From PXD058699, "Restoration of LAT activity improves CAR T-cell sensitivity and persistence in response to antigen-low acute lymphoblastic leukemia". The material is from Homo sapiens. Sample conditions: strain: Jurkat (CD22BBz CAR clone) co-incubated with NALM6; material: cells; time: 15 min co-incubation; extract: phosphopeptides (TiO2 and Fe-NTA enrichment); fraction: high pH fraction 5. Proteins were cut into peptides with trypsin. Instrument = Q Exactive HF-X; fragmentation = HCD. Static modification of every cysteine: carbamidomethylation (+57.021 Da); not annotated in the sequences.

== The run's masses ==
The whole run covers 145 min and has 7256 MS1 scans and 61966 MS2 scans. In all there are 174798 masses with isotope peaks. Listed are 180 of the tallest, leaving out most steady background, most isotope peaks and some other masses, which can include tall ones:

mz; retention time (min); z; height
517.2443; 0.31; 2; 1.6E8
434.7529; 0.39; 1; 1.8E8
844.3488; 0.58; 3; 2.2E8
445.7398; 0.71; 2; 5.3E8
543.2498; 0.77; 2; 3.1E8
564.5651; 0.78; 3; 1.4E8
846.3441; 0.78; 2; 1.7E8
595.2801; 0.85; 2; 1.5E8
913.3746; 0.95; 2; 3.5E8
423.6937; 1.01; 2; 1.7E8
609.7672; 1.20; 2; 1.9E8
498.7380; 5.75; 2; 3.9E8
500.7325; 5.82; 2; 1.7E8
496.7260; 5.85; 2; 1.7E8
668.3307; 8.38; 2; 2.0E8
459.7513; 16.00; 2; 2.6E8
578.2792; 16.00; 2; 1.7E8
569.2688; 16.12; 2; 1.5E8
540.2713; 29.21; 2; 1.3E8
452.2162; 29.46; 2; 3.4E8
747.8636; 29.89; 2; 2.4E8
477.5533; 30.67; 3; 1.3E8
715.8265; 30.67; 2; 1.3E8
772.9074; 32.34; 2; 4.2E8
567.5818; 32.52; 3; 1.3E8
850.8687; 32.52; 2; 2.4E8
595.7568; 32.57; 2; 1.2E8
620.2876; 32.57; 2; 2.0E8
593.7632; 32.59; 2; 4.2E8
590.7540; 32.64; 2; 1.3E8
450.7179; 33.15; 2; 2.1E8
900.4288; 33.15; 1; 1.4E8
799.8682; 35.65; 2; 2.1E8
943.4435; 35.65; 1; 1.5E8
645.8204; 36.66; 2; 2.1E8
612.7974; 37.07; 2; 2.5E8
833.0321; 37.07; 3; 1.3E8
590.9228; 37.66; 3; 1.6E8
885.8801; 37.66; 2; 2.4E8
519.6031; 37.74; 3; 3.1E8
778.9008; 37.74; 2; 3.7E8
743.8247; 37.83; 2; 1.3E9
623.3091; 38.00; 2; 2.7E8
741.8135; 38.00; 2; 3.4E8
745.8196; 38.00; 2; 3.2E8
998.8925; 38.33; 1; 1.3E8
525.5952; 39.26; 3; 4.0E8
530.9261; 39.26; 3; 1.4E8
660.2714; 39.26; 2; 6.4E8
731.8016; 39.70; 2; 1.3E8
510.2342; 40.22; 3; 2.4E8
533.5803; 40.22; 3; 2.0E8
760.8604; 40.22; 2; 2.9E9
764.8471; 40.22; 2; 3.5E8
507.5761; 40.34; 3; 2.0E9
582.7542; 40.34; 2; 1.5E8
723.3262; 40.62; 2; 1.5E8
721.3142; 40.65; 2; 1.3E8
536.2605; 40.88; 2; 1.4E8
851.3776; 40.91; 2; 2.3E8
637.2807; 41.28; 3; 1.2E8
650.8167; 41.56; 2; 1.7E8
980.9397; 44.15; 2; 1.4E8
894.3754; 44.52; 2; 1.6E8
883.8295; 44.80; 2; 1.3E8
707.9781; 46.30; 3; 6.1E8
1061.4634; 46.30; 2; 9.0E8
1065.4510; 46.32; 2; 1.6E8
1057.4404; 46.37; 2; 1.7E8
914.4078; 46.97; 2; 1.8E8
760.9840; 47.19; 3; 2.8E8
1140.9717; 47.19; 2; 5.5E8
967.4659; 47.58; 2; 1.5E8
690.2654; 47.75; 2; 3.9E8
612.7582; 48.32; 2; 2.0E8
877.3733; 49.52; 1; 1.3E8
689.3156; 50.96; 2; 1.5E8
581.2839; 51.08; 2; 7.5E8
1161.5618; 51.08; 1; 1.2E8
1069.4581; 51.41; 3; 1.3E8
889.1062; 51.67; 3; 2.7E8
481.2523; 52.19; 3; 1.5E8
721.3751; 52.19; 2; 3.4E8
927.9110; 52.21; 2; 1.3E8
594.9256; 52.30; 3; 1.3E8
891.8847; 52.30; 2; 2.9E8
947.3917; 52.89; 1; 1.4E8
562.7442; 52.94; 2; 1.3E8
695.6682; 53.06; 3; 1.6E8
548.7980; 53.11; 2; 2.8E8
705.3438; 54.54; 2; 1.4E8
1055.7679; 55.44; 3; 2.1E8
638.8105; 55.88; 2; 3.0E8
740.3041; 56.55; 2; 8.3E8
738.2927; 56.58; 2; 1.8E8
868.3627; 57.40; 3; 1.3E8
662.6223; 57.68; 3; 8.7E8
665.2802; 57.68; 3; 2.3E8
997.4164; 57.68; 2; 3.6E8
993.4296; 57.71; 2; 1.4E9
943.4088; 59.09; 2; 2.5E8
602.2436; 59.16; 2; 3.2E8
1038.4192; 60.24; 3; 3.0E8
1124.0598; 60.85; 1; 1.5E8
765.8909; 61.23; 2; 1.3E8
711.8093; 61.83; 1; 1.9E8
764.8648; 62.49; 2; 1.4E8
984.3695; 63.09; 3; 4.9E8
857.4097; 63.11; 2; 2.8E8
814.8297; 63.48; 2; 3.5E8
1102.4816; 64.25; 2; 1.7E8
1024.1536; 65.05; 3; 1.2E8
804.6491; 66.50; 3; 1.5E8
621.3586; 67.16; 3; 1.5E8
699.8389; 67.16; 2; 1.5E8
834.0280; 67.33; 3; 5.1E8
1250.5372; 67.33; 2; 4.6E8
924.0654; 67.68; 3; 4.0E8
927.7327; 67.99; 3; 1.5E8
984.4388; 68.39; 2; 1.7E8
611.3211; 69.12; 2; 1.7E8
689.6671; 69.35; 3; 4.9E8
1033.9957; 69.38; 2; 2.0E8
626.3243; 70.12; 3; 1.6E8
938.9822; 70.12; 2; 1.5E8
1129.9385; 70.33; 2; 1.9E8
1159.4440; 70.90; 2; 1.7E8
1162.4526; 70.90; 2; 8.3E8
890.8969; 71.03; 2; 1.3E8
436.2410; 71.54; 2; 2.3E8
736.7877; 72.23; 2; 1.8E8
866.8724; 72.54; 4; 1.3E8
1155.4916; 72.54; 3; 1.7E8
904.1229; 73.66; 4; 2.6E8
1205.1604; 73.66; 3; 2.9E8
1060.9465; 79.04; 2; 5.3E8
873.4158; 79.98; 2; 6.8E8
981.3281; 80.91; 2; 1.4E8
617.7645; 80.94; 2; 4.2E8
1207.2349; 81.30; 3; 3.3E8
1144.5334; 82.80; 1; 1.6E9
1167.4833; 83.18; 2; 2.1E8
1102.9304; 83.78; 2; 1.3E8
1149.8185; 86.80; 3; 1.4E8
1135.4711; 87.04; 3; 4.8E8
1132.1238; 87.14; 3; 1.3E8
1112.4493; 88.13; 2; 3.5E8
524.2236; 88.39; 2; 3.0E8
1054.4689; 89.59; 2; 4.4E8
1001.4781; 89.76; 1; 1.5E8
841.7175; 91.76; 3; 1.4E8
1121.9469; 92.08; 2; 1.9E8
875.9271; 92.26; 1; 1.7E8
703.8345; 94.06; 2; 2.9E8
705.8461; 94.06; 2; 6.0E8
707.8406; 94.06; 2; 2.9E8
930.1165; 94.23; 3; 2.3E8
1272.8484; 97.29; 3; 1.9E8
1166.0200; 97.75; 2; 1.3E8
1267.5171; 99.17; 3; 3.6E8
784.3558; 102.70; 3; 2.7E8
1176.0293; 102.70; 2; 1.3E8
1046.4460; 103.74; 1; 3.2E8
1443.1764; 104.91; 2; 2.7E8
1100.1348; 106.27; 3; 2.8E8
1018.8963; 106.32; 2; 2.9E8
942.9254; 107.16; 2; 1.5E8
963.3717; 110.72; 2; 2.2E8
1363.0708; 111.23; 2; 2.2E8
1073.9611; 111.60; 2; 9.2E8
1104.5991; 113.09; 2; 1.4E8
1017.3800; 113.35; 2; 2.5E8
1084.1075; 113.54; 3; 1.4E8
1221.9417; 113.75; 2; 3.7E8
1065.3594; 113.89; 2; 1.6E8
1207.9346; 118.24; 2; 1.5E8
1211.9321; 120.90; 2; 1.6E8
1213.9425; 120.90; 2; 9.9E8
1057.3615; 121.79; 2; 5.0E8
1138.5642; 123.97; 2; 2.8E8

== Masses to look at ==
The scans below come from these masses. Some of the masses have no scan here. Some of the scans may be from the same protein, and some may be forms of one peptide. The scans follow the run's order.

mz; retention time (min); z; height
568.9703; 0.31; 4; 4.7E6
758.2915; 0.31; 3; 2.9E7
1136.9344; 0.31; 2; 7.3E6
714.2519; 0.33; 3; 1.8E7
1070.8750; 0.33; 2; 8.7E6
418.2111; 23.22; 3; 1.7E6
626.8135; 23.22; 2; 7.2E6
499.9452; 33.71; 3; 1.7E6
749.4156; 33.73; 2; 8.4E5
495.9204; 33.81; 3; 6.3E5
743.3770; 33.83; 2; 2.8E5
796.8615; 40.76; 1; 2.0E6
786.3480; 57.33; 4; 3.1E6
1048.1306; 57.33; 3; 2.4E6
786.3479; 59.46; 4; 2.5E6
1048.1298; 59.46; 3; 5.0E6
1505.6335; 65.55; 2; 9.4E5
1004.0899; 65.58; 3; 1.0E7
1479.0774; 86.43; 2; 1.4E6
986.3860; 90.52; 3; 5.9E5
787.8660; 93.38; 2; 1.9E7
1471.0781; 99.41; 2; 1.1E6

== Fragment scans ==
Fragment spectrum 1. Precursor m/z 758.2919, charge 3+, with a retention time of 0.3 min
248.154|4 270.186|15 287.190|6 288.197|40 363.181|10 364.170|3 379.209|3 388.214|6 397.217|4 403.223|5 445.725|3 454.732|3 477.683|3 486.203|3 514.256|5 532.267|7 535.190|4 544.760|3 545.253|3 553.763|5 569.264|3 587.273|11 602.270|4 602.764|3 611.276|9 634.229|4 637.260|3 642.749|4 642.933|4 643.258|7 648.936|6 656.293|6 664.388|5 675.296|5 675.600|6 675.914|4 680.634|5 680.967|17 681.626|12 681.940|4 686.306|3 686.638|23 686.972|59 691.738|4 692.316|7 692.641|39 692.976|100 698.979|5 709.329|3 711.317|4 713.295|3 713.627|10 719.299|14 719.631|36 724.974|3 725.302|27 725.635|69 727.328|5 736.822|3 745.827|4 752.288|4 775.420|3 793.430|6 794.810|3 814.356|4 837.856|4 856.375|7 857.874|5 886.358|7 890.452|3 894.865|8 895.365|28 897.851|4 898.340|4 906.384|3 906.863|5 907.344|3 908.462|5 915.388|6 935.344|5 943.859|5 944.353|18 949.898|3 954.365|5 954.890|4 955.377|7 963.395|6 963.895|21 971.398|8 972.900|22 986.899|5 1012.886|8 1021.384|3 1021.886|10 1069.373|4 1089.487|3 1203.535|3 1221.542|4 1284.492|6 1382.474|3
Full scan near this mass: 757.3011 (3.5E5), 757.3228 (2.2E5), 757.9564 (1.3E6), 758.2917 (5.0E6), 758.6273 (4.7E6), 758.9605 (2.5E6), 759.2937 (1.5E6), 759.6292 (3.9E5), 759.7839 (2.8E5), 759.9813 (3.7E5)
Plausible peptides:
#1 K(+4)DDSHS(ph)AEDS(ph)EDEK(+4)EDHK(+4)	98%
From: Nuclear ubiquitous casein and cyclin-dependent kinase substrate 1 (NUCKS1, Q9H1E3)
Peak annotations:
| m/z | ion |
|---|---|
| 288.197 | y2 |
| 403.223 | y3 |
| 532.267 | y4 |
| 664.388 | y5 |
| 793.430 | y6 |
| 397.217 | y6++ |
| 908.462 | y7 |
| 454.732 | y7++ |
| 675.914 | y16+++ |
| 248.154 | b2 |
| 363.181 | b3 |
| 587.273 | b5 |
| 477.683 | b8++ |
| 1069.373 | b9 |
| 535.190 | b9++ |
| 270.186 | y2-H2O |
| 514.256 | y4-H2O |
| 775.420 | y6-H2O |
| 388.214 | y6-H2O++ |
| 890.452 | y7-H2O |
| 445.725 | y7-H2O++ |
| 553.763 | y9-H3PO4++ |
| 1221.542 | y10-H3PO4 |
| 611.276 | y10-H3PO4++ |
| 711.317 | y12-H3PO4++ |
| 794.810 | y13-H3PO4++ |
| 906.863 | y15-H3PO4++ |
| 1021.886 | y17-H3PO4++ |
| 569.264 | b5-H2O |
| 656.293 | b6-H3PO4 |
| 727.328 | b7-H3PO4 |
| 364.170 | b7-H3PO4++ |
| 856.375 | b8-H3PO4 |
| 971.398 | b9-H3PO4 |
| 486.203 | b9-H3PO4++ |
| 634.229 | b11-H3PO4++ |
| 1382.474 | b12-H3PO4 |
| 691.738 | b12-H3PO4++ |
| 944.353 | b16-H3PO4++ |
| 1012.886 | b17-H3PO4++ |
| 725.635 | prec-H3PO4+++ |
| 752.288 | prec-H2O+++ |

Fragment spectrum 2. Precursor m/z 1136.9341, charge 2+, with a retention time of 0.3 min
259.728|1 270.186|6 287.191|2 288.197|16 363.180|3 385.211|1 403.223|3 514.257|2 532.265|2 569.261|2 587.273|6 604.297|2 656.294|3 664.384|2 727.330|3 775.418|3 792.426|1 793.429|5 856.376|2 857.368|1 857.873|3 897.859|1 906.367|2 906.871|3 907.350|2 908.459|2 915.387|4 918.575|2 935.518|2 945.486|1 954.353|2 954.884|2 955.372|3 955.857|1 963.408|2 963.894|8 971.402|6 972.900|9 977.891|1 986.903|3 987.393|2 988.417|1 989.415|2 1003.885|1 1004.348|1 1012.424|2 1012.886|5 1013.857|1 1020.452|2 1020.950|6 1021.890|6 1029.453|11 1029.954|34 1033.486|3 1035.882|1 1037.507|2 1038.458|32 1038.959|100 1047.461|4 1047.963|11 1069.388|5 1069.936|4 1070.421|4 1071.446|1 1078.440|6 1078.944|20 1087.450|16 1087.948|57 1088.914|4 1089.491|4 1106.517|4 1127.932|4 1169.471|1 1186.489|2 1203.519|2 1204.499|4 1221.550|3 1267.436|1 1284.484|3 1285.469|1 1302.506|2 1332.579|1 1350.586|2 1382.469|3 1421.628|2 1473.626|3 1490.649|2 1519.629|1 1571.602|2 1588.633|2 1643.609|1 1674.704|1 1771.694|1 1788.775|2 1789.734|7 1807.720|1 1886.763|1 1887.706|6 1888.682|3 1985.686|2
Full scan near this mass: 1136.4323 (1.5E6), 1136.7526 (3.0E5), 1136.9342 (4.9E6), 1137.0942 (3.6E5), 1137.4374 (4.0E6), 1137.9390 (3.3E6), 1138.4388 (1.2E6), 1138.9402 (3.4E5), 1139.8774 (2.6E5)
The same neutral mass as scan 1, at another charge and at about the same time. Shared peaks include that scan's b5, b9, y2, y3, y4, y5, y6 and y7.
Plausible peptides:
#1 K(+4)DDSHS(ph)AEDS(ph)EDEK(+4)EDHK(+4)	98%
From: Nuclear ubiquitous casein and cyclin-dependent kinase substrate 1 (NUCKS1, Q9H1E3)
Peak annotations:
| m/z | ion |
|---|---|
| 288.197 | y2 |
| 403.223 | y3 |
| 532.265 | y4 |
| 664.384 | y5 |
| 793.429 | y6 |
| 908.459 | y7 |
| 1037.507 | y8 |
| 1204.499 | y9 |
| 1519.629 | y12 |
| 955.857 | y15++ |
| 363.180 | b3 |
| 587.273 | b5 |
| 954.353 | b8 |
| 1069.388 | b9 |
| 1985.686 | b16 |
| 270.186 | y2-H2O |
| 385.211 | y3-H2O |
| 514.257 | y4-H2O |
| 775.418 | y6-H2O |
| 1106.517 | y9-H3PO4 |
| 1186.489 | y9-H2O |
| 1221.550 | y10-H3PO4 |
| 1302.506 | y10-NH3 |
| 1350.586 | y11-H3PO4 |
| 1421.628 | y12-H3PO4 |
| 1588.633 | y13-H3PO4 |
| 906.871 | y15-H3PO4++ |
| 1004.348 | y16-H2O++ |
| 1021.890 | y17-H3PO4++ |
| 569.261 | b5-H2O |
| 656.294 | b6-H3PO4 |
| 727.330 | b7-H3PO4 |
| 856.376 | b8-H3PO4 |
| 971.402 | b9-H3PO4 |
| 1267.436 | b11-H3PO4 |
| 1382.469 | b12-H3PO4 |
| 1643.609 | b14-H3PO4 |
| 1887.706 | b16-H3PO4 |
| 1012.886 | b17-H3PO4++ |
| 1087.948 | prec-H3PO4++ |
| 1127.932 | prec-H2O++ |

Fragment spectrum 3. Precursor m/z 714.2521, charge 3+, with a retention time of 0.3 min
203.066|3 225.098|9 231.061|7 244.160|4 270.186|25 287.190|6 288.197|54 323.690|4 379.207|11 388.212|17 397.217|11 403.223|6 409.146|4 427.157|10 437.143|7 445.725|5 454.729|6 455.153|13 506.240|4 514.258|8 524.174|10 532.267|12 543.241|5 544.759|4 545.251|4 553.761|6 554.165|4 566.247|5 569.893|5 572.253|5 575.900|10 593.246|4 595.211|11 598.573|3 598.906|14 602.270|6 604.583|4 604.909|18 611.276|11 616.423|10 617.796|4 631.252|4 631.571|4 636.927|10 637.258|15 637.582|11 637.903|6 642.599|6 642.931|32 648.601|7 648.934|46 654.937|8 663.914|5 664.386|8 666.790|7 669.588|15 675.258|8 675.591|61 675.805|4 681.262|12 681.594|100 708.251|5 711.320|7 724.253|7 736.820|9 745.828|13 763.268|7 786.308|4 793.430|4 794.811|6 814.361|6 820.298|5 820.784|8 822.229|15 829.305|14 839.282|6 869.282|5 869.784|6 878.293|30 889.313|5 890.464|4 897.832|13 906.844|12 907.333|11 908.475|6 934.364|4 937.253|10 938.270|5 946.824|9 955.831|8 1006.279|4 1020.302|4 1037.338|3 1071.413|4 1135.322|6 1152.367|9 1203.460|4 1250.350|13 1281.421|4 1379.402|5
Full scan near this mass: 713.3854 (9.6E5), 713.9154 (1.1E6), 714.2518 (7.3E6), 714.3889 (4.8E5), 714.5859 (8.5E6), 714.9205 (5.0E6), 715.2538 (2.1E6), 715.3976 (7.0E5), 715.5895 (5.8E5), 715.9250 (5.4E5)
Compared with scan 2, this peptide measures about 132.12 Da lighter. The peaks in common include that scan's y2, y3, y4, y5 and y6. Shifted by that mass: scan 2's b3 to 231.061 (b2 here), b5 to 455.153 (b4 here), b8 to 822.229 (b7 here), b9 to 937.253 (b8 here).
Plausible peptides:
#1 DDSHS(ph)AEDS(ph)EDEK(+4)EDHK(+4)	98%
From: Nuclear ubiquitous casein and cyclin-dependent kinase substrate 1 (NUCKS1, Q9H1E3)
Peak annotations:
| m/z | ion |
|---|---|
| 288.197 | y2 |
| 403.223 | y3 |
| 532.267 | y4 |
| 664.386 | y5 |
| 793.430 | y6 |
| 397.217 | y6++ |
| 454.729 | y7++ |
| 231.061 | b2 |
| 455.153 | b4 |
| 822.229 | b7 |
| 937.253 | b8 |
| 270.186 | y2-H2O |
| 514.258 | y4-H2O |
| 323.690 | y5-H2O++ |
| 388.212 | y6-H2O++ |
| 445.725 | y7-H2O++ |
| 553.761 | y9-H3PO4++ |
| 611.276 | y10-H3PO4++ |
| 675.805 | y11-H3PO4++ |
| 711.320 | y12-H3PO4++ |
| 794.811 | y13-H3PO4++ |
| 437.143 | b4-H2O |
| 524.174 | b5-H3PO4 |
| 595.211 | b6-H3PO4 |
| 724.253 | b7-H3PO4 |
| 839.282 | b8-H3PO4 |
| 1006.279 | b9-H3PO4 |
| 1135.322 | b10-H3PO4 |
| 1250.350 | b11-H3PO4 |
| 1379.402 | b12-H3PO4 |
| 820.784 | b14-H3PO4++ |
| 878.293 | b15-H3PO4++ |
| 946.824 | b16-H3PO4++ |
| 203.066 | a2 |
| 427.157 | a4 |
| 681.594 | prec-H3PO4+++ |
| 708.251 | prec-H2O+++ |
| 225.098 | SH internal |
| 506.240 | EDEK(+4) internal |

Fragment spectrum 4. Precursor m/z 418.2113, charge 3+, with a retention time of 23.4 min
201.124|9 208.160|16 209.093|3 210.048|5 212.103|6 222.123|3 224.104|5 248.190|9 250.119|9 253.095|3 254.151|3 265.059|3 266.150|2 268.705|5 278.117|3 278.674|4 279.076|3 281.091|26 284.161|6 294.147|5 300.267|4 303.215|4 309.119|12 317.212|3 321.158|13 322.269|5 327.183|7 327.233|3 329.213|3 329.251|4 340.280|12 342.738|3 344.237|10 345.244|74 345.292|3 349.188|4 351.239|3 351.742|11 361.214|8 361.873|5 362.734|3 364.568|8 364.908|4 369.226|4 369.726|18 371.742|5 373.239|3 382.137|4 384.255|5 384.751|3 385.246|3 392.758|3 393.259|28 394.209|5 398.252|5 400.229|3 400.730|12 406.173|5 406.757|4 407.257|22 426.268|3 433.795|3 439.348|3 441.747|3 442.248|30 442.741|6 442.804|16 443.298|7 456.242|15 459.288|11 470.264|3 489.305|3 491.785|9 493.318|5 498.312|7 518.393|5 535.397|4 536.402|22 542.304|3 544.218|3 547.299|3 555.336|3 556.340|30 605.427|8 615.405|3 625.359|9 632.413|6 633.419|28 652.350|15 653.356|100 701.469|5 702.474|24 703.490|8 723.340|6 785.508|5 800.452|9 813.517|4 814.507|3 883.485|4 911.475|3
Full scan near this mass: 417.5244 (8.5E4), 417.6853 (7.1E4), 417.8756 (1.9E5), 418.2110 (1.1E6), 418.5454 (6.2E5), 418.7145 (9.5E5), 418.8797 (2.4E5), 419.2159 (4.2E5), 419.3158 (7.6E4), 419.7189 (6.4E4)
Plausible peptides:
#1 ATVT(ph)PS(ph)PVK(+4)GK(+4)	99%
From: Nuclear ubiquitous casein and cyclin-dependent kinase substrate 1 (NUCKS1, Q9H1E3)
Peak annotations:
| m/z | ion |
|---|---|
| 208.160 | y2 |
| 340.280 | y3 |
| 439.348 | y4 |
| 536.402 | y5 |
| 268.705 | y5++ |
| 800.452 | y7 |
| 400.730 | y7++ |
| 322.269 | y3-H2O |
| 605.427 | y6-H3PO4 |
| 303.215 | y6-H3PO4++ |
| 702.474 | y7-H3PO4 |
| 351.742 | y7-H3PO4++ |
| 883.485 | y8-H3PO4 |
| 442.248 | y8-H3PO4++ |
| 491.785 | y9-H3PO4++ |
| 542.304 | y10-H3PO4++ |
| 254.151 | b3-H2O |

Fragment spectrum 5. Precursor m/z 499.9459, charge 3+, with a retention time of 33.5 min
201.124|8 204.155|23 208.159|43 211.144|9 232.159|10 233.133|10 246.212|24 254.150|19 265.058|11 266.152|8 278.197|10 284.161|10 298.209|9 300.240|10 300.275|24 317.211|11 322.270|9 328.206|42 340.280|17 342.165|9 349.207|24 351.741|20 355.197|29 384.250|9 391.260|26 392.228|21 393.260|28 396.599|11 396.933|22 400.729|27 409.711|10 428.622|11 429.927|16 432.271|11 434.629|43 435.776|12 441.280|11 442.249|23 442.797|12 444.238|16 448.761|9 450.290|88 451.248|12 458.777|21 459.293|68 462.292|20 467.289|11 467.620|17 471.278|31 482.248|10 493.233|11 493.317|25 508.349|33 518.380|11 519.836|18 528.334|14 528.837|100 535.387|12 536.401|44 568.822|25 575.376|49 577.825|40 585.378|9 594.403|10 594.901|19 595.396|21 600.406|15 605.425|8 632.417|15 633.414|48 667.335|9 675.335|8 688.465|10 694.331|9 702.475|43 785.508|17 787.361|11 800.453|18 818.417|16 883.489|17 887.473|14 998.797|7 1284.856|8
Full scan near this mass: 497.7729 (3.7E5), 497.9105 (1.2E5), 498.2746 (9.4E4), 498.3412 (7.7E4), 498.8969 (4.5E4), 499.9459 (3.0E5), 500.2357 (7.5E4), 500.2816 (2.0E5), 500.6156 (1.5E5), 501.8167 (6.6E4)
Compared with scan 4, the neutral mass is about 245.20 Da heavier. The peaks in common include scan 4's y2, y3, y5, y7 and y7++.
Plausible peptides:
#1 LK(+4)ATVT(ph)PS(ph)PVK(+4)GK(+4)	95%
From: Nuclear ubiquitous casein and cyclin-dependent kinase substrate 1 (NUCKS1, Q9H1E3)
Peak annotations:
| m/z | ion |
|---|---|
| 208.159 | y2 |
| 340.280 | y3 |
| 536.401 | y5 |
| 800.453 | y7 |
| 400.729 | y7++ |
| 246.212 | b2 |
| 322.270 | y3-H2O |
| 605.425 | y6-H3PO4 |
| 702.475 | y7-H3PO4 |
| 351.741 | y7-H3PO4++ |
| 883.489 | y8-H3PO4 |
| 442.249 | y8-H3PO4++ |
| 577.825 | y11-H3PO4++ |
| 600.406 | b6-H3PO4 |
| 467.289 | prec-H3PO4+++ |
| 467.620 | prec-H3PO4+++ M+1 |

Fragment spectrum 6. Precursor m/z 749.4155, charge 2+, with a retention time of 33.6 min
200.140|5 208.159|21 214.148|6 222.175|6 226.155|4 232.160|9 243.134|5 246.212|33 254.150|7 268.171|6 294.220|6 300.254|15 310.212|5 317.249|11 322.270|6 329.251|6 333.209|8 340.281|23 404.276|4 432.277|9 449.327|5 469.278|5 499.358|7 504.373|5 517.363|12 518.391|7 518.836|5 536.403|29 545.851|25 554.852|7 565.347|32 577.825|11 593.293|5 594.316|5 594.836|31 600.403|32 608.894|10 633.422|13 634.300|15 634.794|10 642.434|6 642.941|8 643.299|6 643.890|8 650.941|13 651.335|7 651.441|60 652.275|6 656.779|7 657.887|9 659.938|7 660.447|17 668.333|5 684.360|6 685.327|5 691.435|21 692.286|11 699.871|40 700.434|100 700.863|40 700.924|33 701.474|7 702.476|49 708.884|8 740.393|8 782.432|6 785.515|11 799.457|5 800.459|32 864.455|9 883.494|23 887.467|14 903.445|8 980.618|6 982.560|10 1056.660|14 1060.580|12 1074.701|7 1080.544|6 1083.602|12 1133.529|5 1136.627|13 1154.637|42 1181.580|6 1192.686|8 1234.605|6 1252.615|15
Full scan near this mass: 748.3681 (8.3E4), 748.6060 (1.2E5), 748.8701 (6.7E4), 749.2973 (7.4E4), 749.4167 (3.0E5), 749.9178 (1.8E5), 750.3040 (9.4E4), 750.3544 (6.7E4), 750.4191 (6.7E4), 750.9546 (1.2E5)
Same neutral mass as scan 5, at another charge and at about the same time. Recurring here: scan 5's b2, y2, y3, y5 and y7.
Plausible peptides:
#1 LK(+4)ATVT(ph)PS(ph)PVK(+4)GK(+4)	99%
From: Nuclear ubiquitous casein and cyclin-dependent kinase substrate 1 (NUCKS1, Q9H1E3)
Peak annotations:
| m/z | ion |
|---|---|
| 208.159 | y2 |
| 340.281 | y3 |
| 536.403 | y5 |
| 800.459 | y7 |
| 1080.544 | y9 |
| 1181.580 | y10 |
| 1252.615 | y11 |
| 246.212 | b2 |
| 317.249 | b3 |
| 517.363 | b5 |
| 322.270 | y3-H2O |
| 702.476 | y7-H3PO4 |
| 782.432 | y7-H2O |
| 883.494 | y8-H3PO4 |
| 982.560 | y9-H3PO4 |
| 1083.602 | y10-H3PO4 |
| 1154.637 | y11-H3PO4 |
| 1234.605 | y11-H2O |
| 577.825 | y11-H3PO4++ |
| 643.890 | y12-H3PO4++ |
| 684.360 | y12-NH3++ |
| 499.358 | b5-H2O |
| 600.403 | b6-H3PO4 |
| 864.455 | b8-H3PO4 |
| 1060.580 | b10-H3PO4 |
| 1192.686 | b11-H3PO4 |
| 700.434 | prec-H3PO4++ |
| 329.251 | PVK(+4) internal |

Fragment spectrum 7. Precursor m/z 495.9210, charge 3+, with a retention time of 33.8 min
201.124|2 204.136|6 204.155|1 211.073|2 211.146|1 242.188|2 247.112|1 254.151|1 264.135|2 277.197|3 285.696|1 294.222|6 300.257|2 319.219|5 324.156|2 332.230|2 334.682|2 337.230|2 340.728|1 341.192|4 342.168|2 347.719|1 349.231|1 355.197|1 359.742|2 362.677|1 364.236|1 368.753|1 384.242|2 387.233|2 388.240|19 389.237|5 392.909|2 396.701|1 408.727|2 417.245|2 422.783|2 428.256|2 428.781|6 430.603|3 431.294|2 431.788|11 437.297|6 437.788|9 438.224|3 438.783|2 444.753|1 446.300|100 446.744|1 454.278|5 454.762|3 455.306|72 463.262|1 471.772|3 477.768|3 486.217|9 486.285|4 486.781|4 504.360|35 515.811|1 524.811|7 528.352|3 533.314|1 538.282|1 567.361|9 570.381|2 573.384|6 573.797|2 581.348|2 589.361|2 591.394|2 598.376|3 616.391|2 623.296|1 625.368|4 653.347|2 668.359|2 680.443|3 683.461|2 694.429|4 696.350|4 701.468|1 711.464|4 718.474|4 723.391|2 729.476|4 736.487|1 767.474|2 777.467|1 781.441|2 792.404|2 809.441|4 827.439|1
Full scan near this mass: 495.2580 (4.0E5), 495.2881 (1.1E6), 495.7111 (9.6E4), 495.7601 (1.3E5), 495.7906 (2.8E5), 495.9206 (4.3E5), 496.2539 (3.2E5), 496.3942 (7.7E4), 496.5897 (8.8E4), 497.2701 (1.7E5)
Plausible peptides:
#1 LKATVT(ph)PS(ph)PVKGK	90%
From: Nuclear ubiquitous casein and cyclin-dependent kinase substrate 1 (NUCKS1, Q9H1E3)
Peak annotations:
| m/z | ion |
|---|---|
| 204.136 | y2 |
| 332.230 | y3 |
| 431.294 | y4 |
| 528.352 | y5 |
| 792.404 | y7 |
| 396.701 | y7++ |
| 242.188 | b2 |
| 694.429 | y7-H3PO4 |
| 347.719 | y7-H3PO4++ |
| 438.224 | y8-H3PO4++ |
| 538.282 | y10-H3PO4++ |
| 573.797 | y11-H3PO4++ |
| 463.262 | prec-H3PO4+++ |

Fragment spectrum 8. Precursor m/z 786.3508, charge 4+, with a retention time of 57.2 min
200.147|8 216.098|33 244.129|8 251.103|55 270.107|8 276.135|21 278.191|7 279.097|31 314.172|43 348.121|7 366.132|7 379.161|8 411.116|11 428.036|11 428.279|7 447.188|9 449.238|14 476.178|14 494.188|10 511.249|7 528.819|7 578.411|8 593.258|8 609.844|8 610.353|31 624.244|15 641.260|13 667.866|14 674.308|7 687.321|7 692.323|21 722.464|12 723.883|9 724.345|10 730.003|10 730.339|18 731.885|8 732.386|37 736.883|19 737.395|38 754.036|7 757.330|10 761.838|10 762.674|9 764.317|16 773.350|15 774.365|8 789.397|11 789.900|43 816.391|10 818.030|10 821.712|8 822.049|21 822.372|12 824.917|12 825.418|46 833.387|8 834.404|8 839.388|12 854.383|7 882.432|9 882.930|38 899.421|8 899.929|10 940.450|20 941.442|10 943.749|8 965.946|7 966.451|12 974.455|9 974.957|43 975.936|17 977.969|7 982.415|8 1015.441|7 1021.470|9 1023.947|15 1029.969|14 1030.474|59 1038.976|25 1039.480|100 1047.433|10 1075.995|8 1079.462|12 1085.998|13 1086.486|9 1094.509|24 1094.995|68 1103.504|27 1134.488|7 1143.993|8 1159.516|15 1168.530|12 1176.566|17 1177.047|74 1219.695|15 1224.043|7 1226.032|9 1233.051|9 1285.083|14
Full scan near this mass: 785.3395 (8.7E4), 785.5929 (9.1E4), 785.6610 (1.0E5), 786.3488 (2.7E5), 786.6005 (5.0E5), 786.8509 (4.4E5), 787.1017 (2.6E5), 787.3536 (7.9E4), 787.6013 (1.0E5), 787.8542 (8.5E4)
Plausible peptides:
#1 VVDYSQFQES(ph)DDADEDYGR(+6)DSGPPTK(+4)K(+4)	99%
From: Nuclear ubiquitous casein and cyclin-dependent kinase substrate 1 (NUCKS1, Q9H1E3)
Peak annotations:
| m/z | ion |
|---|---|
| 578.411 | y5 |
| 722.464 | y7 |
| 528.819 | y10++ |
| 1219.695 | y11 |
| 610.353 | y11++ |
| 667.866 | y12++ |
| 732.386 | y13++ |
| 789.900 | y14++ |
| 825.418 | y15++ |
| 882.930 | y16++ |
| 940.450 | y17++ |
| 1023.947 | y18++ |
| 1226.032 | y21++ |
| 943.749 | y24+++ |
| 314.172 | b3 |
| 692.323 | b6 |
| 839.388 | b7 |
| 974.957 | y18-H3PO4++ |
| 1015.441 | y18-NH3++ |
| 1039.480 | y19-H3PO4++ |
| 1103.504 | y20-H3PO4++ |
| 1143.993 | y20-NH3++ |
| 1177.047 | y21-H3PO4++ |
| 674.308 | b6-H2O |
| 822.372 | b7-NH3 |
| 1079.462 | b9-NH3 |
| 216.098 | SQ internal |
| 251.103 | YS internal |
| 276.135 | QF internal |
| 279.097 | DY internal |
| 348.121 | DYS-H2O internal |
| 366.132 | DYS internal |
| 379.161 | YSQ internal |
| 428.279 | PPTK(+4) internal |
| 494.188 | DYSQ internal |

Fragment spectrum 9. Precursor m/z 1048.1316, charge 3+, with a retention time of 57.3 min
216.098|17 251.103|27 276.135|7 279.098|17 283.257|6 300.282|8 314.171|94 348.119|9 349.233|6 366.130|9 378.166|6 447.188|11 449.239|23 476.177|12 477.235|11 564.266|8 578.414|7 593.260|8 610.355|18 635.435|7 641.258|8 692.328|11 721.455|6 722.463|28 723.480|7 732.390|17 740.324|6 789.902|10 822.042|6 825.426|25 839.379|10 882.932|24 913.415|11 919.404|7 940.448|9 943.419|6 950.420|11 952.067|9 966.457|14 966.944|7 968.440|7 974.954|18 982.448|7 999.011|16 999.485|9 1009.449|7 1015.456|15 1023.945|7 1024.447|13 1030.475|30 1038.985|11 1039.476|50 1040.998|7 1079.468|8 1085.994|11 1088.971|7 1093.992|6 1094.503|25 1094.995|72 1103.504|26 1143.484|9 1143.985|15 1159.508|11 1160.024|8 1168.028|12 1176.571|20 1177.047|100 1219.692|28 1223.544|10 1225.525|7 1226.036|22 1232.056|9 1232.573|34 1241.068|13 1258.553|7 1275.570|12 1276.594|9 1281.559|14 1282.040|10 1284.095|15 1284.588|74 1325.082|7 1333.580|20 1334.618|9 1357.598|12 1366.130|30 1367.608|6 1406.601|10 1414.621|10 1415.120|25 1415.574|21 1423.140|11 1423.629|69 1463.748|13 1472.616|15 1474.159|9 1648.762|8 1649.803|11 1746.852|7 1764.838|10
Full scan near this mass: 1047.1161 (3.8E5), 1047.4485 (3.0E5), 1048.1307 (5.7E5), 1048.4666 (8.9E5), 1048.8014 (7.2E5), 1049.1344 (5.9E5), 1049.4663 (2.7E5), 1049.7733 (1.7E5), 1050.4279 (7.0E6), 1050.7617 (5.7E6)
Same neutral mass as scan 8, at another charge and at about the same time. Shared peaks include scan 8's y11++, y13++, y14++, y15++, y16++, y17++, y18++ and y21++.
Plausible peptides:
#1 VVDYSQFQES(ph)DDADEDYGR(+6)DSGPPTK(+4)K(+4)	99%
From: Nuclear ubiquitous casein and cyclin-dependent kinase substrate 1 (NUCKS1, Q9H1E3)
Peak annotations:
| m/z | ion |
|---|---|
| 283.257 | y2 |
| 578.414 | y5 |
| 635.435 | y6 |
| 722.463 | y7 |
| 1219.692 | y11 |
| 610.355 | y11++ |
| 1463.748 | y13 |
| 732.390 | y13++ |
| 789.902 | y14++ |
| 1649.803 | y15 |
| 825.426 | y15++ |
| 1764.838 | y16 |
| 882.932 | y16++ |
| 940.448 | y17++ |
| 1023.945 | y18++ |
| 1226.036 | y21++ |
| 1333.580 | y23++ |
| 1415.120 | y24++ |
| 1472.616 | y25++ |
| 314.171 | b3 |
| 477.235 | b4 |
| 564.266 | b5 |
| 692.328 | b6 |
| 839.379 | b7 |
| 1746.852 | y16-H2O |
| 974.954 | y18-H3PO4++ |
| 1039.476 | y19-H3PO4++ |
| 1103.504 | y20-H3PO4++ |
| 1143.484 | y20-H2O++ |
| 1143.985 | y20-NH3++ |
| 1177.047 | y21-H3PO4++ |
| 1241.068 | y22-H3PO4++ |
| 1281.559 | y22-NH3++ |
| 1284.588 | y23-H3PO4++ |
| 1325.082 | y23-NH3++ |
| 1366.130 | y24-H3PO4++ |
| 1406.601 | y24-NH3++ |
| 1423.629 | y25-H3PO4++ |
| 950.420 | b8-NH3 |
| 1079.468 | b9-NH3 |
| 449.239 | a4 |
| 1015.456 | prec-H3PO4+++ |
| 216.098 | SQ internal |
| 251.103 | YS internal |
| 276.135 | QF internal |
| 279.098 | DY internal |
| 348.119 | DYS-H2O internal |
| 366.130 | DYS internal |
| 378.166 | VDY internal |
| 1024.447 | y18++ M+1 |

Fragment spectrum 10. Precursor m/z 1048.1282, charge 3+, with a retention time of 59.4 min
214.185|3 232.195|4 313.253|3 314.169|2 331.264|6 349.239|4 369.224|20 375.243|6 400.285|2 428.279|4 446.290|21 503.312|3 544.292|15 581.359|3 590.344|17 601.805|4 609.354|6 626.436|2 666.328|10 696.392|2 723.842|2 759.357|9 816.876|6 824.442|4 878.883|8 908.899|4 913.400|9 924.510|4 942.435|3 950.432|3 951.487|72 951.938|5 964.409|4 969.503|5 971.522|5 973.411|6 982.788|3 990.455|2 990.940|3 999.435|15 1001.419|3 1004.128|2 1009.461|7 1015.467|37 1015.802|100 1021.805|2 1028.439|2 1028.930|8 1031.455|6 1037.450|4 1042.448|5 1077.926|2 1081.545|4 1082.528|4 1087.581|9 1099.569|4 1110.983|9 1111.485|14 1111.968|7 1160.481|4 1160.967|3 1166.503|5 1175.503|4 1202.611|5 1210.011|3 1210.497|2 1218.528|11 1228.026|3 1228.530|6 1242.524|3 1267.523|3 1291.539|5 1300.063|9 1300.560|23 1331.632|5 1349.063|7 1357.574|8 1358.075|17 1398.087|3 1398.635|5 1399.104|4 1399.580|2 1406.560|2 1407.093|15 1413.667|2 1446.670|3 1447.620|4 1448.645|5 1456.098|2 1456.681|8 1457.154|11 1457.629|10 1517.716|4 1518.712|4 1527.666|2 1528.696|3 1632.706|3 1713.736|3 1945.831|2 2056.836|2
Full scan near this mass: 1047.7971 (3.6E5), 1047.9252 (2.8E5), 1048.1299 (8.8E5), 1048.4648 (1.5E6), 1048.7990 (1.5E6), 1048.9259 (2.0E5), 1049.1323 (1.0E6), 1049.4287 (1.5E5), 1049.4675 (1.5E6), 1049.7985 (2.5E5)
Plausible peptides:
#1 K(+4)VVDYSQFQES(ph)DDADEDYGR(+6)DSGPPTK(+4)	99%
From: Nuclear ubiquitous casein and cyclin-dependent kinase substrate 1 (NUCKS1, Q9H1E3)
Peak annotations:
| m/z | ion |
|---|---|
| 349.239 | y3 |
| 503.312 | y5 |
| 590.344 | y6 |
| 924.510 | y9 |
| 1087.581 | y10 |
| 544.292 | y10++ |
| 1202.611 | y11 |
| 601.805 | y11++ |
| 1331.632 | y12 |
| 666.328 | y12++ |
| 1446.670 | y13 |
| 723.842 | y13++ |
| 1517.716 | y14 |
| 759.357 | y14++ |
| 816.876 | y15++ |
| 1267.523 | y22++ |
| 1406.560 | y24++ |
| 1456.098 | y25++ |
| 232.195 | b2 |
| 331.264 | b3 |
| 446.290 | b4 |
| 609.354 | b5 |
| 696.392 | b6 |
| 824.442 | b7 |
| 971.522 | b8 |
| 1099.569 | b9 |
| 1349.063 | b23++ |
| 908.899 | y17-H3PO4++ |
| 1945.831 | y18-H3PO4 |
| 973.411 | y18-H3PO4++ |
| 1037.450 | y19-H3PO4++ |
| 1077.926 | y19-NH3++ |
| 1110.983 | y20-H3PO4++ |
| 1218.528 | y22-H3PO4++ |
| 1357.574 | y24-H3PO4++ |
| 1407.093 | y25-H3PO4++ |
| 214.185 | b2-H2O |
| 313.253 | b3-H2O |
| 428.279 | b4-H2O |
| 1081.545 | b9-H2O |
| 1082.528 | b9-NH3 |
| 1527.666 | b13-H3PO4 |
| 1713.736 | b15-H3PO4 |
| 1210.497 | b20-H2O++ |
| 1228.026 | b21-H3PO4++ |
| 1300.063 | b23-H3PO4++ |
| 1447.620 | b26-H3PO4++ |
| 581.359 | a5 |
| 1015.467 | prec-H3PO4+++ |
| 1042.448 | prec-NH3+++ |
| 314.169 | VVD internal |
| 1015.802 | prec-H3PO4+++ M+1 |
| 1111.485 | y20-H3PO4++ M+1 |
| 1228.530 | b21-H3PO4++ M+1 |
| 1300.560 | b23-H3PO4++ M+1 |
| 1358.075 | y24-H3PO4++ M+1 |
| 1518.712 | y14 M+1 |

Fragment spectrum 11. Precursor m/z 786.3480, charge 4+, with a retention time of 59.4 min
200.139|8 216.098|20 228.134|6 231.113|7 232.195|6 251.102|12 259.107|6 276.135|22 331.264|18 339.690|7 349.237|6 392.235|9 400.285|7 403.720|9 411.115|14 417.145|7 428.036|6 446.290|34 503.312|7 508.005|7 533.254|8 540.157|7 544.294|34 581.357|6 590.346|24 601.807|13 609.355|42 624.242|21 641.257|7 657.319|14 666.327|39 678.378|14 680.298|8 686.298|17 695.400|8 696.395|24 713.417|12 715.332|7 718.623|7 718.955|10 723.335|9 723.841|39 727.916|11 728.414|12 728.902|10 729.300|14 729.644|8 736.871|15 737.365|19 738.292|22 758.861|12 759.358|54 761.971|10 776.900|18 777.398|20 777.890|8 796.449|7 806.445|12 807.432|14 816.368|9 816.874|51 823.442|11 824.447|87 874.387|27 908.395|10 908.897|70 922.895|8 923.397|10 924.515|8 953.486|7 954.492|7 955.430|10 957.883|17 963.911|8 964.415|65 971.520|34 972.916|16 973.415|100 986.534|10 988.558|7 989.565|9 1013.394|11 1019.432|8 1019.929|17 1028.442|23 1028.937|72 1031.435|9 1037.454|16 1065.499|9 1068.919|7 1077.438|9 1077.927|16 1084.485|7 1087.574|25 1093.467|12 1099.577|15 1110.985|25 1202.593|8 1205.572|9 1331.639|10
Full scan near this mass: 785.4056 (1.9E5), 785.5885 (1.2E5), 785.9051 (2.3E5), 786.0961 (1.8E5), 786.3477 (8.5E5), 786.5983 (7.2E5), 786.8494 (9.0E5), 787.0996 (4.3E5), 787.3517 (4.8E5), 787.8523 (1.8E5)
The same neutral mass as scan 10, at another charge and at about the same time. Recurring here: that scan's y10++, y11, y11++, y12, y12++, y13++, y14++ and y15++.
Plausible peptides:
#1 K(+4)VVDYSQFQES(ph)DDADEDYGR(+6)DSGPPTK(+4)	99%
From: Nuclear ubiquitous casein and cyclin-dependent kinase substrate 1 (NUCKS1, Q9H1E3)
Peak annotations:
| m/z | ion |
|---|---|
| 349.237 | y3 |
| 503.312 | y5 |
| 590.346 | y6 |
| 924.515 | y9 |
| 1087.574 | y10 |
| 544.294 | y10++ |
| 1202.593 | y11 |
| 601.807 | y11++ |
| 1331.639 | y12 |
| 666.327 | y12++ |
| 723.841 | y13++ |
| 759.358 | y14++ |
| 816.874 | y15++ |
| 874.387 | y16++ |
| 957.883 | y17++ |
| 232.195 | b2 |
| 331.264 | b3 |
| 446.290 | b4 |
| 609.355 | b5 |
| 696.395 | b6 |
| 824.447 | b7 |
| 971.520 | b8 |
| 1099.577 | b9 |
| 964.415 | b25+++ |
| 657.319 | y12-H2O++ |
| 715.332 | y13-NH3++ |
| 908.897 | y17-H3PO4++ |
| 973.415 | y18-H3PO4++ |
| 1013.394 | y18-H2O++ |
| 1037.454 | y19-H3PO4++ |
| 1077.438 | y19-H2O++ |
| 1077.927 | y19-NH3++ |
| 1110.985 | y20-H3PO4++ |
| 678.378 | b6-H2O |
| 339.690 | b6-H2O++ |
| 806.445 | b7-H2O |
| 807.432 | b7-NH3 |
| 403.720 | b7-H2O++ |
| 954.492 | b8-NH3 |
| 581.357 | a5 |
| 796.449 | a7 |
| 216.098 | SQ internal |
| 251.102 | YS internal |
| 276.135 | QF internal |

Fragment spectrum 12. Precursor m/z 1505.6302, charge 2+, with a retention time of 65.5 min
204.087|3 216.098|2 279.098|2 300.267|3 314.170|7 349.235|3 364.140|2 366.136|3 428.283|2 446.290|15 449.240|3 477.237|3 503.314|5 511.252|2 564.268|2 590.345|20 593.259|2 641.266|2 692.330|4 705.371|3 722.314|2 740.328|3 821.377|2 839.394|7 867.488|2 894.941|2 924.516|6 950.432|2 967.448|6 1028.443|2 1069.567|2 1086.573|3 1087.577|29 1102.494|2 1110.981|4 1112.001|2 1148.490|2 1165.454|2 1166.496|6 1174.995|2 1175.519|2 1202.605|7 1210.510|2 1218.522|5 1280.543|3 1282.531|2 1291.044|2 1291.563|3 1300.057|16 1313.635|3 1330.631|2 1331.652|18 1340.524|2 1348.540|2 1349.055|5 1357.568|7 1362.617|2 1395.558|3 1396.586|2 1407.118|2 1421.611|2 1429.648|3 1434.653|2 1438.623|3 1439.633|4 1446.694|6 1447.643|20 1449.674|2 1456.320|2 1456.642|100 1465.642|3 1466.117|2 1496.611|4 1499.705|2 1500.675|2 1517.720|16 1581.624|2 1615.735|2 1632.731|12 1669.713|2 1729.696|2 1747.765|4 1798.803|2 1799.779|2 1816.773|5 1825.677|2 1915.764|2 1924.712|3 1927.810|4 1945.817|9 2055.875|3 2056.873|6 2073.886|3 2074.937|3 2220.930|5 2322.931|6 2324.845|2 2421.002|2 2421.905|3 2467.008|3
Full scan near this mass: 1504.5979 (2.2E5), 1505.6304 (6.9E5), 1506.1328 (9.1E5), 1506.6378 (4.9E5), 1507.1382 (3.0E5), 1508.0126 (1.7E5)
Relative to scan 10, this peptide measures about 132.12 Da lighter. Recurring here: scan 10's y5, y6, y9, y10, y11, y12, y13 and y14. Moved by the same mass: scan 10's b4 to 314.170 (b3 here), b5 to 477.237 (b4 here), b6 to 564.268 (b5 here), b7 to 692.330 (b6 here), b8 to 839.394 (b7 here).
Plausible peptides:
#1 VVDYSQFQES(ph)DDADEDYGR(+6)DSGPPTK(+4)	99%
From: Nuclear ubiquitous casein and cyclin-dependent kinase substrate 1 (NUCKS1, Q9H1E3)
Peak annotations:
| m/z | ion |
|---|---|
| 349.235 | y3 |
| 446.290 | y4 |
| 503.314 | y5 |
| 590.345 | y6 |
| 705.371 | y7 |
| 867.488 | y8 |
| 924.516 | y9 |
| 1087.577 | y10 |
| 1202.605 | y11 |
| 1331.652 | y12 |
| 1446.694 | y13 |
| 1517.720 | y14 |
| 1632.731 | y15 |
| 1747.765 | y16 |
| 1349.055 | y23++ |
| 314.170 | b3 |
| 477.237 | b4 |
| 564.268 | b5 |
| 692.330 | b6 |
| 839.394 | b7 |
| 967.448 | b8 |
| 428.283 | y4-H2O |
| 1069.567 | y10-H2O |
| 1313.635 | y12-H2O |
| 1429.648 | y13-NH3 |
| 1499.705 | y14-H2O |
| 1500.675 | y14-NH3 |
| 1615.735 | y15-NH3 |
| 1816.773 | y17-H3PO4 |
| 1945.817 | y18-H3PO4 |
| 2073.886 | y19-H3PO4 |
| 2220.930 | y20-H3PO4 |
| 1110.981 | y20-H3PO4++ |
| 1174.995 | y21-H3PO4++ |
| 1218.522 | y22-H3PO4++ |
| 1300.057 | y23-H3PO4++ |
| 1340.524 | y23-NH3++ |
| 1357.568 | y24-H3PO4++ |
| 1407.118 | y25-H3PO4++ |
| 821.377 | b7-H2O |
| 950.432 | b8-NH3 |
| 1280.543 | b11-H3PO4 |
| 1395.558 | b12-H3PO4 |
| 1581.624 | b14-H3PO4 |
| 1825.677 | b16-H3PO4 |
| 2322.931 | b20-H3PO4 |
| 2467.008 | b22-H3PO4 |
| 1282.531 | b23-H3PO4++ |
| 449.240 | a4 |
| 1456.642 | prec-H3PO4++ |
| 1496.611 | prec-H2O++ |
| 216.098 | SQ internal |
| 279.098 | DY internal |

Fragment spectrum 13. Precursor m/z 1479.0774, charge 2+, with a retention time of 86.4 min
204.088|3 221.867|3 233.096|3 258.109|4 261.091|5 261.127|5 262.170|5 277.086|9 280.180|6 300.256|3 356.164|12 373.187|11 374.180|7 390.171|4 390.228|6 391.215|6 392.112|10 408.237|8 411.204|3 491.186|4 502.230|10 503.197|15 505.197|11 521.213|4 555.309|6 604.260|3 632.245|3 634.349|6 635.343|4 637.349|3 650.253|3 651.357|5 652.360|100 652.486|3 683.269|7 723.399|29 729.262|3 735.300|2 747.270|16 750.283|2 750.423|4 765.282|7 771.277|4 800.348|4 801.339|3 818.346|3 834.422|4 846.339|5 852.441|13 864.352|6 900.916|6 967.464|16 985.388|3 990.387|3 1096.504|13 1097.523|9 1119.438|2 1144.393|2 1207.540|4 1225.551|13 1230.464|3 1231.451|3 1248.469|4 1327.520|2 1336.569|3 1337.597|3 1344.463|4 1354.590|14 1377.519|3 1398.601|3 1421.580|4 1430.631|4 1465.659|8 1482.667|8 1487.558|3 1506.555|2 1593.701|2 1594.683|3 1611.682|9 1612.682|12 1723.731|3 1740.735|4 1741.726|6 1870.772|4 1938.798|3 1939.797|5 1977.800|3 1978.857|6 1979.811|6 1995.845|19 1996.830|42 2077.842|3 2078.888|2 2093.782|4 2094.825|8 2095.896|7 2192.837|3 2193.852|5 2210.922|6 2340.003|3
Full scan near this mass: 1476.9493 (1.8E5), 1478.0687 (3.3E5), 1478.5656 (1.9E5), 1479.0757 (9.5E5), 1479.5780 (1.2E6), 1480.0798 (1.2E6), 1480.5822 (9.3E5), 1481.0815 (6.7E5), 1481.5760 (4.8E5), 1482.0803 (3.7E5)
Plausible peptides:
#1 EMLM(ox)EDVGS(ph)EEEQEEEDEAPFQEK(+4)	85%
#2 EM(ox)LMEDVGS(ph)EEEQEEEDEAPFQEK(+4)	10%
The site of the modification is ambiguous.
From: Nuclear ubiquitous casein and cyclin-dependent kinase substrate 1 (NUCKS1, Q9H1E3)
Peak annotations for the leading candidate:
| m/z | ion |
|---|---|
| 280.180 | y2 |
| 408.237 | y3 |
| 555.309 | y4 |
| 652.360 | y5 |
| 723.399 | y6 |
| 852.441 | y7 |
| 967.464 | y8 |
| 1096.504 | y9 |
| 1225.551 | y10 |
| 1354.590 | y11 |
| 1482.667 | y12 |
| 1611.682 | y13 |
| 1740.735 | y14 |
| 2093.782 | y17 |
| 2192.837 | y18 |
| 261.091 | b2 |
| 374.180 | b3 |
| 521.213 | b4 |
| 650.253 | b5 |
| 765.282 | b6 |
| 864.352 | b7 |
| 262.170 | y2-H2O |
| 390.228 | y3-H2O |
| 391.215 | y3-NH3 |
| 634.349 | y5-H2O |
| 635.343 | y5-NH3 |
| 834.422 | y7-H2O |
| 1207.540 | y10-H2O |
| 1336.569 | y11-H2O |
| 1593.701 | y13-H2O |
| 1594.683 | y13-NH3 |
| 1723.731 | y14-NH3 |
| 1938.798 | y16-H3PO4 |
| 1995.845 | y17-H3PO4 |
| 356.164 | b3-H2O |
| 503.197 | b4-H2O |
| 632.245 | b5-H2O |
| 747.270 | b6-H2O |
| 800.348 | b7-CH4SO |
| 846.339 | b7-H2O |
| 990.387 | b9-H3PO4 |
| 1119.438 | b10-H3PO4 |
| 1248.469 | b11-H3PO4 |
| 1377.519 | b12-H3PO4 |
| 233.096 | a2 |
| 258.109 | EQ internal |
| 261.127 | LM(ox) internal |
| 277.086 | M(ox)E internal |
| 373.187 | PFQ internal |
| 390.171 | LM(ox)E internal |
| 392.112 | M(ox)ED internal |
| 502.230 | PFQE internal |
| 505.197 | LM(ox)ED internal |
| 1612.682 | y13 M+1 |
| 1741.726 | y14 M+1 |
| 1939.797 | y16-H3PO4 M+1 |
| 2193.852 | y18 M+1 |

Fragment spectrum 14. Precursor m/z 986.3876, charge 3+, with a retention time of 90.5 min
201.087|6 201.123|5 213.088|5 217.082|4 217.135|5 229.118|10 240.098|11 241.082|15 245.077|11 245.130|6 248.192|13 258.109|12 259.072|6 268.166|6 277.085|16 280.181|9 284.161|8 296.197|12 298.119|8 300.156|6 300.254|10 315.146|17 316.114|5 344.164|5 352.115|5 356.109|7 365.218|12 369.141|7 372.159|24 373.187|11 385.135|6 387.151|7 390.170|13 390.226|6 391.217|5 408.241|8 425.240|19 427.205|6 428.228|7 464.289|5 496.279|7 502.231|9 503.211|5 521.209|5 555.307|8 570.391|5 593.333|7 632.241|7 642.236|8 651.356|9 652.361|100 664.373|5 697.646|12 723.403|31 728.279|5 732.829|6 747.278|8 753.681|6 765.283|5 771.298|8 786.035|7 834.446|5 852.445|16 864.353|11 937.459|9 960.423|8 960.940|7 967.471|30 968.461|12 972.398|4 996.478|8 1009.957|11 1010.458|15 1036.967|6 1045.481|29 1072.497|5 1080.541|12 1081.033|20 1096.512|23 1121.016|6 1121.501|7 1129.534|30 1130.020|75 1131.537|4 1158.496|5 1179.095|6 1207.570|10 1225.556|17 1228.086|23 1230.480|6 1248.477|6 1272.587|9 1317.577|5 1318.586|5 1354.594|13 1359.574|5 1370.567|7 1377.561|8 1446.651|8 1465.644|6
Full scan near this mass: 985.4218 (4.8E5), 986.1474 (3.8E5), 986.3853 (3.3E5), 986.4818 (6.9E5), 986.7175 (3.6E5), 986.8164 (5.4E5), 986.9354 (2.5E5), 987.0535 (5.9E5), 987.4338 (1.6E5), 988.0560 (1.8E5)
Same neutral mass as scan 13, at another charge, but 4 min later. A modification may sit on another residue here, which would move the fragments between the two sites. Recurring here: scan 13's y4, y5, y6, y7, y8, y9, y10 and y11.
Plausible peptides:
#1 EM(ox)LMEDVGS(ph)EEEQEEEDEAPFQEK(+4)	99%
From: Nuclear ubiquitous casein and cyclin-dependent kinase substrate 1 (NUCKS1, Q9H1E3)
Peak annotations:
| m/z | ion |
|---|---|
| 280.181 | y2 |
| 408.241 | y3 |
| 555.307 | y4 |
| 652.361 | y5 |
| 723.403 | y6 |
| 852.445 | y7 |
| 967.471 | y8 |
| 1096.512 | y9 |
| 1225.556 | y10 |
| 1354.594 | y11 |
| 277.085 | b2 |
| 390.170 | b3 |
| 521.209 | b4 |
| 765.283 | b6 |
| 864.353 | b7 |
| 390.226 | y3-H2O |
| 391.217 | y3-NH3 |
| 1465.644 | y12-NH3 |
| 732.829 | y12-H2O++ |
| 213.088 | b2-CH4SO |
| 259.072 | b2-H2O |
| 372.159 | b3-H2O |
| 632.241 | b5-H2O |
| 747.278 | b6-H2O |
| 1248.477 | b11-H3PO4 |
| 316.114 | DEA internal |
| 369.141 | EEQ-H2O internal |
| 373.187 | PFQ internal |
| 387.151 | EEQ internal |
| 502.231 | PFQE internal |

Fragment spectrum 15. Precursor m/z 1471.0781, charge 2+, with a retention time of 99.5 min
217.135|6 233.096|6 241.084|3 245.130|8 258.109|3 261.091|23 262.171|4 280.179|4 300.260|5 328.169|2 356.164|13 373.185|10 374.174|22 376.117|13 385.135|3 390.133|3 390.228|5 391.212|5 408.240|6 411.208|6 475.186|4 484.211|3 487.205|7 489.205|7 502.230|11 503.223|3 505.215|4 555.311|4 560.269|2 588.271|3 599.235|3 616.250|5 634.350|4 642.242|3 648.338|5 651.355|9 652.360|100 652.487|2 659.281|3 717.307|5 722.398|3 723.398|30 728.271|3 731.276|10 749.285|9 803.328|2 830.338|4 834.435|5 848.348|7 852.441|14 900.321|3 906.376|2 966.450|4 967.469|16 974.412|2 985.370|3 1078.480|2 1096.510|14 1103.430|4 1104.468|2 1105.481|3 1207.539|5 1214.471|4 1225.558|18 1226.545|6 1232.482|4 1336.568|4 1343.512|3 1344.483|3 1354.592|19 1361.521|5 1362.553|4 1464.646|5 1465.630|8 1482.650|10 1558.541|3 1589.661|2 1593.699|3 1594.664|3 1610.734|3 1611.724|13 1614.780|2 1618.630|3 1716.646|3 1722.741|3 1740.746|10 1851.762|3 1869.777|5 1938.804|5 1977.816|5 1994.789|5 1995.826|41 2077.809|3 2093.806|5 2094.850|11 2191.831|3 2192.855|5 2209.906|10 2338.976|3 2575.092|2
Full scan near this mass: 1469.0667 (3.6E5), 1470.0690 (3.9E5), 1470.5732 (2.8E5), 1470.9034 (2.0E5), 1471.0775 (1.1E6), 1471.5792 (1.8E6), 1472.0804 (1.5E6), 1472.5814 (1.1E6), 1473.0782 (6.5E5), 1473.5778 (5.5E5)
Relative to scan 13, the neutral mass is about 16.00 Da lighter. The peaks in common include scan 13's y8, y9, y10, y11, y12, y14, y17 and y18. Moved by the same mass: scan 13's b4 to 505.215, b6 to 749.285, b7 to 848.348.
Plausible peptides:
#1 EMLMEDVGS(ph)EEEQEEEDEAPFQEK(+4)	99%
From: Nuclear ubiquitous casein and cyclin-dependent kinase substrate 1 (NUCKS1, Q9H1E3)
Peak annotations:
| m/z | ion |
|---|---|
| 280.179 | y2 |
| 408.240 | y3 |
| 555.311 | y4 |
| 652.360 | y5 |
| 723.398 | y6 |
| 852.441 | y7 |
| 967.469 | y8 |
| 1096.510 | y9 |
| 1225.558 | y10 |
| 1354.592 | y11 |
| 1482.650 | y12 |
| 1611.724 | y13 |
| 1740.746 | y14 |
| 1869.777 | y15 |
| 2093.806 | y17 |
| 2192.855 | y18 |
| 261.091 | b2 |
| 374.174 | b3 |
| 505.215 | b4 |
| 749.285 | b6 |
| 848.348 | b7 |
| 262.171 | y2-H2O |
| 390.228 | y3-H2O |
| 391.212 | y3-NH3 |
| 634.350 | y5-H2O |
| 834.435 | y7-H2O |
| 1207.539 | y10-H2O |
| 1336.568 | y11-H2O |
| 1464.646 | y12-H2O |
| 1465.630 | y12-NH3 |
| 1593.699 | y13-H2O |
| 1594.664 | y13-NH3 |
| 1722.741 | y14-H2O |
| 1851.762 | y15-H2O |
| 1938.804 | y16-H3PO4 |
| 1995.826 | y17-H3PO4 |
| 2209.906 | y19-H3PO4 |
| 1105.481 | y19-H3PO4++ |
| 2338.976 | y20-H3PO4 |
| 356.164 | b3-H2O |
| 487.205 | b4-H2O |
| 616.250 | b5-H2O |
| 731.276 | b6-H2O |
| 830.338 | b7-H2O |
| 974.412 | b9-H3PO4 |
| 1103.430 | b10-H3PO4 |
| 1232.482 | b11-H3PO4 |
| 1361.521 | b12-H3PO4 |
| 1618.630 | b14-H3PO4 |
| 2191.831 | b19-H3PO4 |
| 233.096 | a2 |
| 217.135 | ML-CO internal |
| 245.130 | ML internal |
| 258.109 | EQ internal |
| 373.185 | PFQ internal |
| 376.117 | MED internal |
| 475.186 | MEDV internal |
| 489.205 | LMED internal |
| 502.230 | PFQE internal |

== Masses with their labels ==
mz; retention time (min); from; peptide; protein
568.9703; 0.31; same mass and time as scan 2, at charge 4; K(+4)DDSHS(ph)AEDS(ph)EDEK(+4)EDHK(+4); NUCKS1
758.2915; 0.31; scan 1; K(+4)DDSHS(ph)AEDS(ph)EDEK(+4)EDHK(+4); NUCKS1
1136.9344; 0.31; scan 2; K(+4)DDSHS(ph)AEDS(ph)EDEK(+4)EDHK(+4); NUCKS1
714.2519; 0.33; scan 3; DDSHS(ph)AEDS(ph)EDEK(+4)EDHK(+4); NUCKS1
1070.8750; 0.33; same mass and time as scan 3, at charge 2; DDSHS(ph)AEDS(ph)EDEK(+4)EDHK(+4); NUCKS1
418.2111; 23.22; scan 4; ATVT(ph)PS(ph)PVK(+4)GK(+4); NUCKS1
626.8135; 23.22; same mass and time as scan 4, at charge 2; ATVT(ph)PS(ph)PVK(+4)GK(+4); NUCKS1
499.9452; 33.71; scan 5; LK(+4)ATVT(ph)PS(ph)PVK(+4)GK(+4); NUCKS1
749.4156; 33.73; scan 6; LK(+4)ATVT(ph)PS(ph)PVK(+4)GK(+4); NUCKS1
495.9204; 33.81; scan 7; LKATVT(ph)PS(ph)PVKGK; NUCKS1
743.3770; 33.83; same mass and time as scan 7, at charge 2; LKATVT(ph)PS(ph)PVKGK; NUCKS1
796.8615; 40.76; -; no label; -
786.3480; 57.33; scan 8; VVDYSQFQES(ph)DDADEDYGR(+6)DSGPPTK(+4)K(+4); NUCKS1
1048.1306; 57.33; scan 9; VVDYSQFQES(ph)DDADEDYGR(+6)DSGPPTK(+4)K(+4); NUCKS1
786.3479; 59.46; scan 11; K(+4)VVDYSQFQES(ph)DDADEDYGR(+6)DSGPPTK(+4); NUCKS1
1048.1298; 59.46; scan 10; K(+4)VVDYSQFQES(ph)DDADEDYGR(+6)DSGPPTK(+4); NUCKS1
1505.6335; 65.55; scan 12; VVDYSQFQES(ph)DDADEDYGR(+6)DSGPPTK(+4); NUCKS1
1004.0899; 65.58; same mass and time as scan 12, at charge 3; VVDYSQFQES(ph)DDADEDYGR(+6)DSGPPTK(+4); NUCKS1
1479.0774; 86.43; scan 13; EMLM(ox)EDVGS(ph)EEEQEEEDEAPFQEK(+4) (site uncertain); NUCKS1
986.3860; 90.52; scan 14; EM(ox)LMEDVGS(ph)EEEQEEEDEAPFQEK(+4); NUCKS1
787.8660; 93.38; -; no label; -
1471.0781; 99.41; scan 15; EMLMEDVGS(ph)EEEQEEEDEAPFQEK(+4); NUCKS1

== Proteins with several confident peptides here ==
- Scans 1, 2, 3, 4, 5, 6, 7, 8, 9, 10, 11, 12, 13, 14 and 15: 8 peptides of Nuclear ubiquitous casein and cyclin-dependent kinase substrate 1 (NUCKS1, Q9H1E3). These scans cover residues 9-36, 70-87, 105-128 and 174-186 of its 243 residues.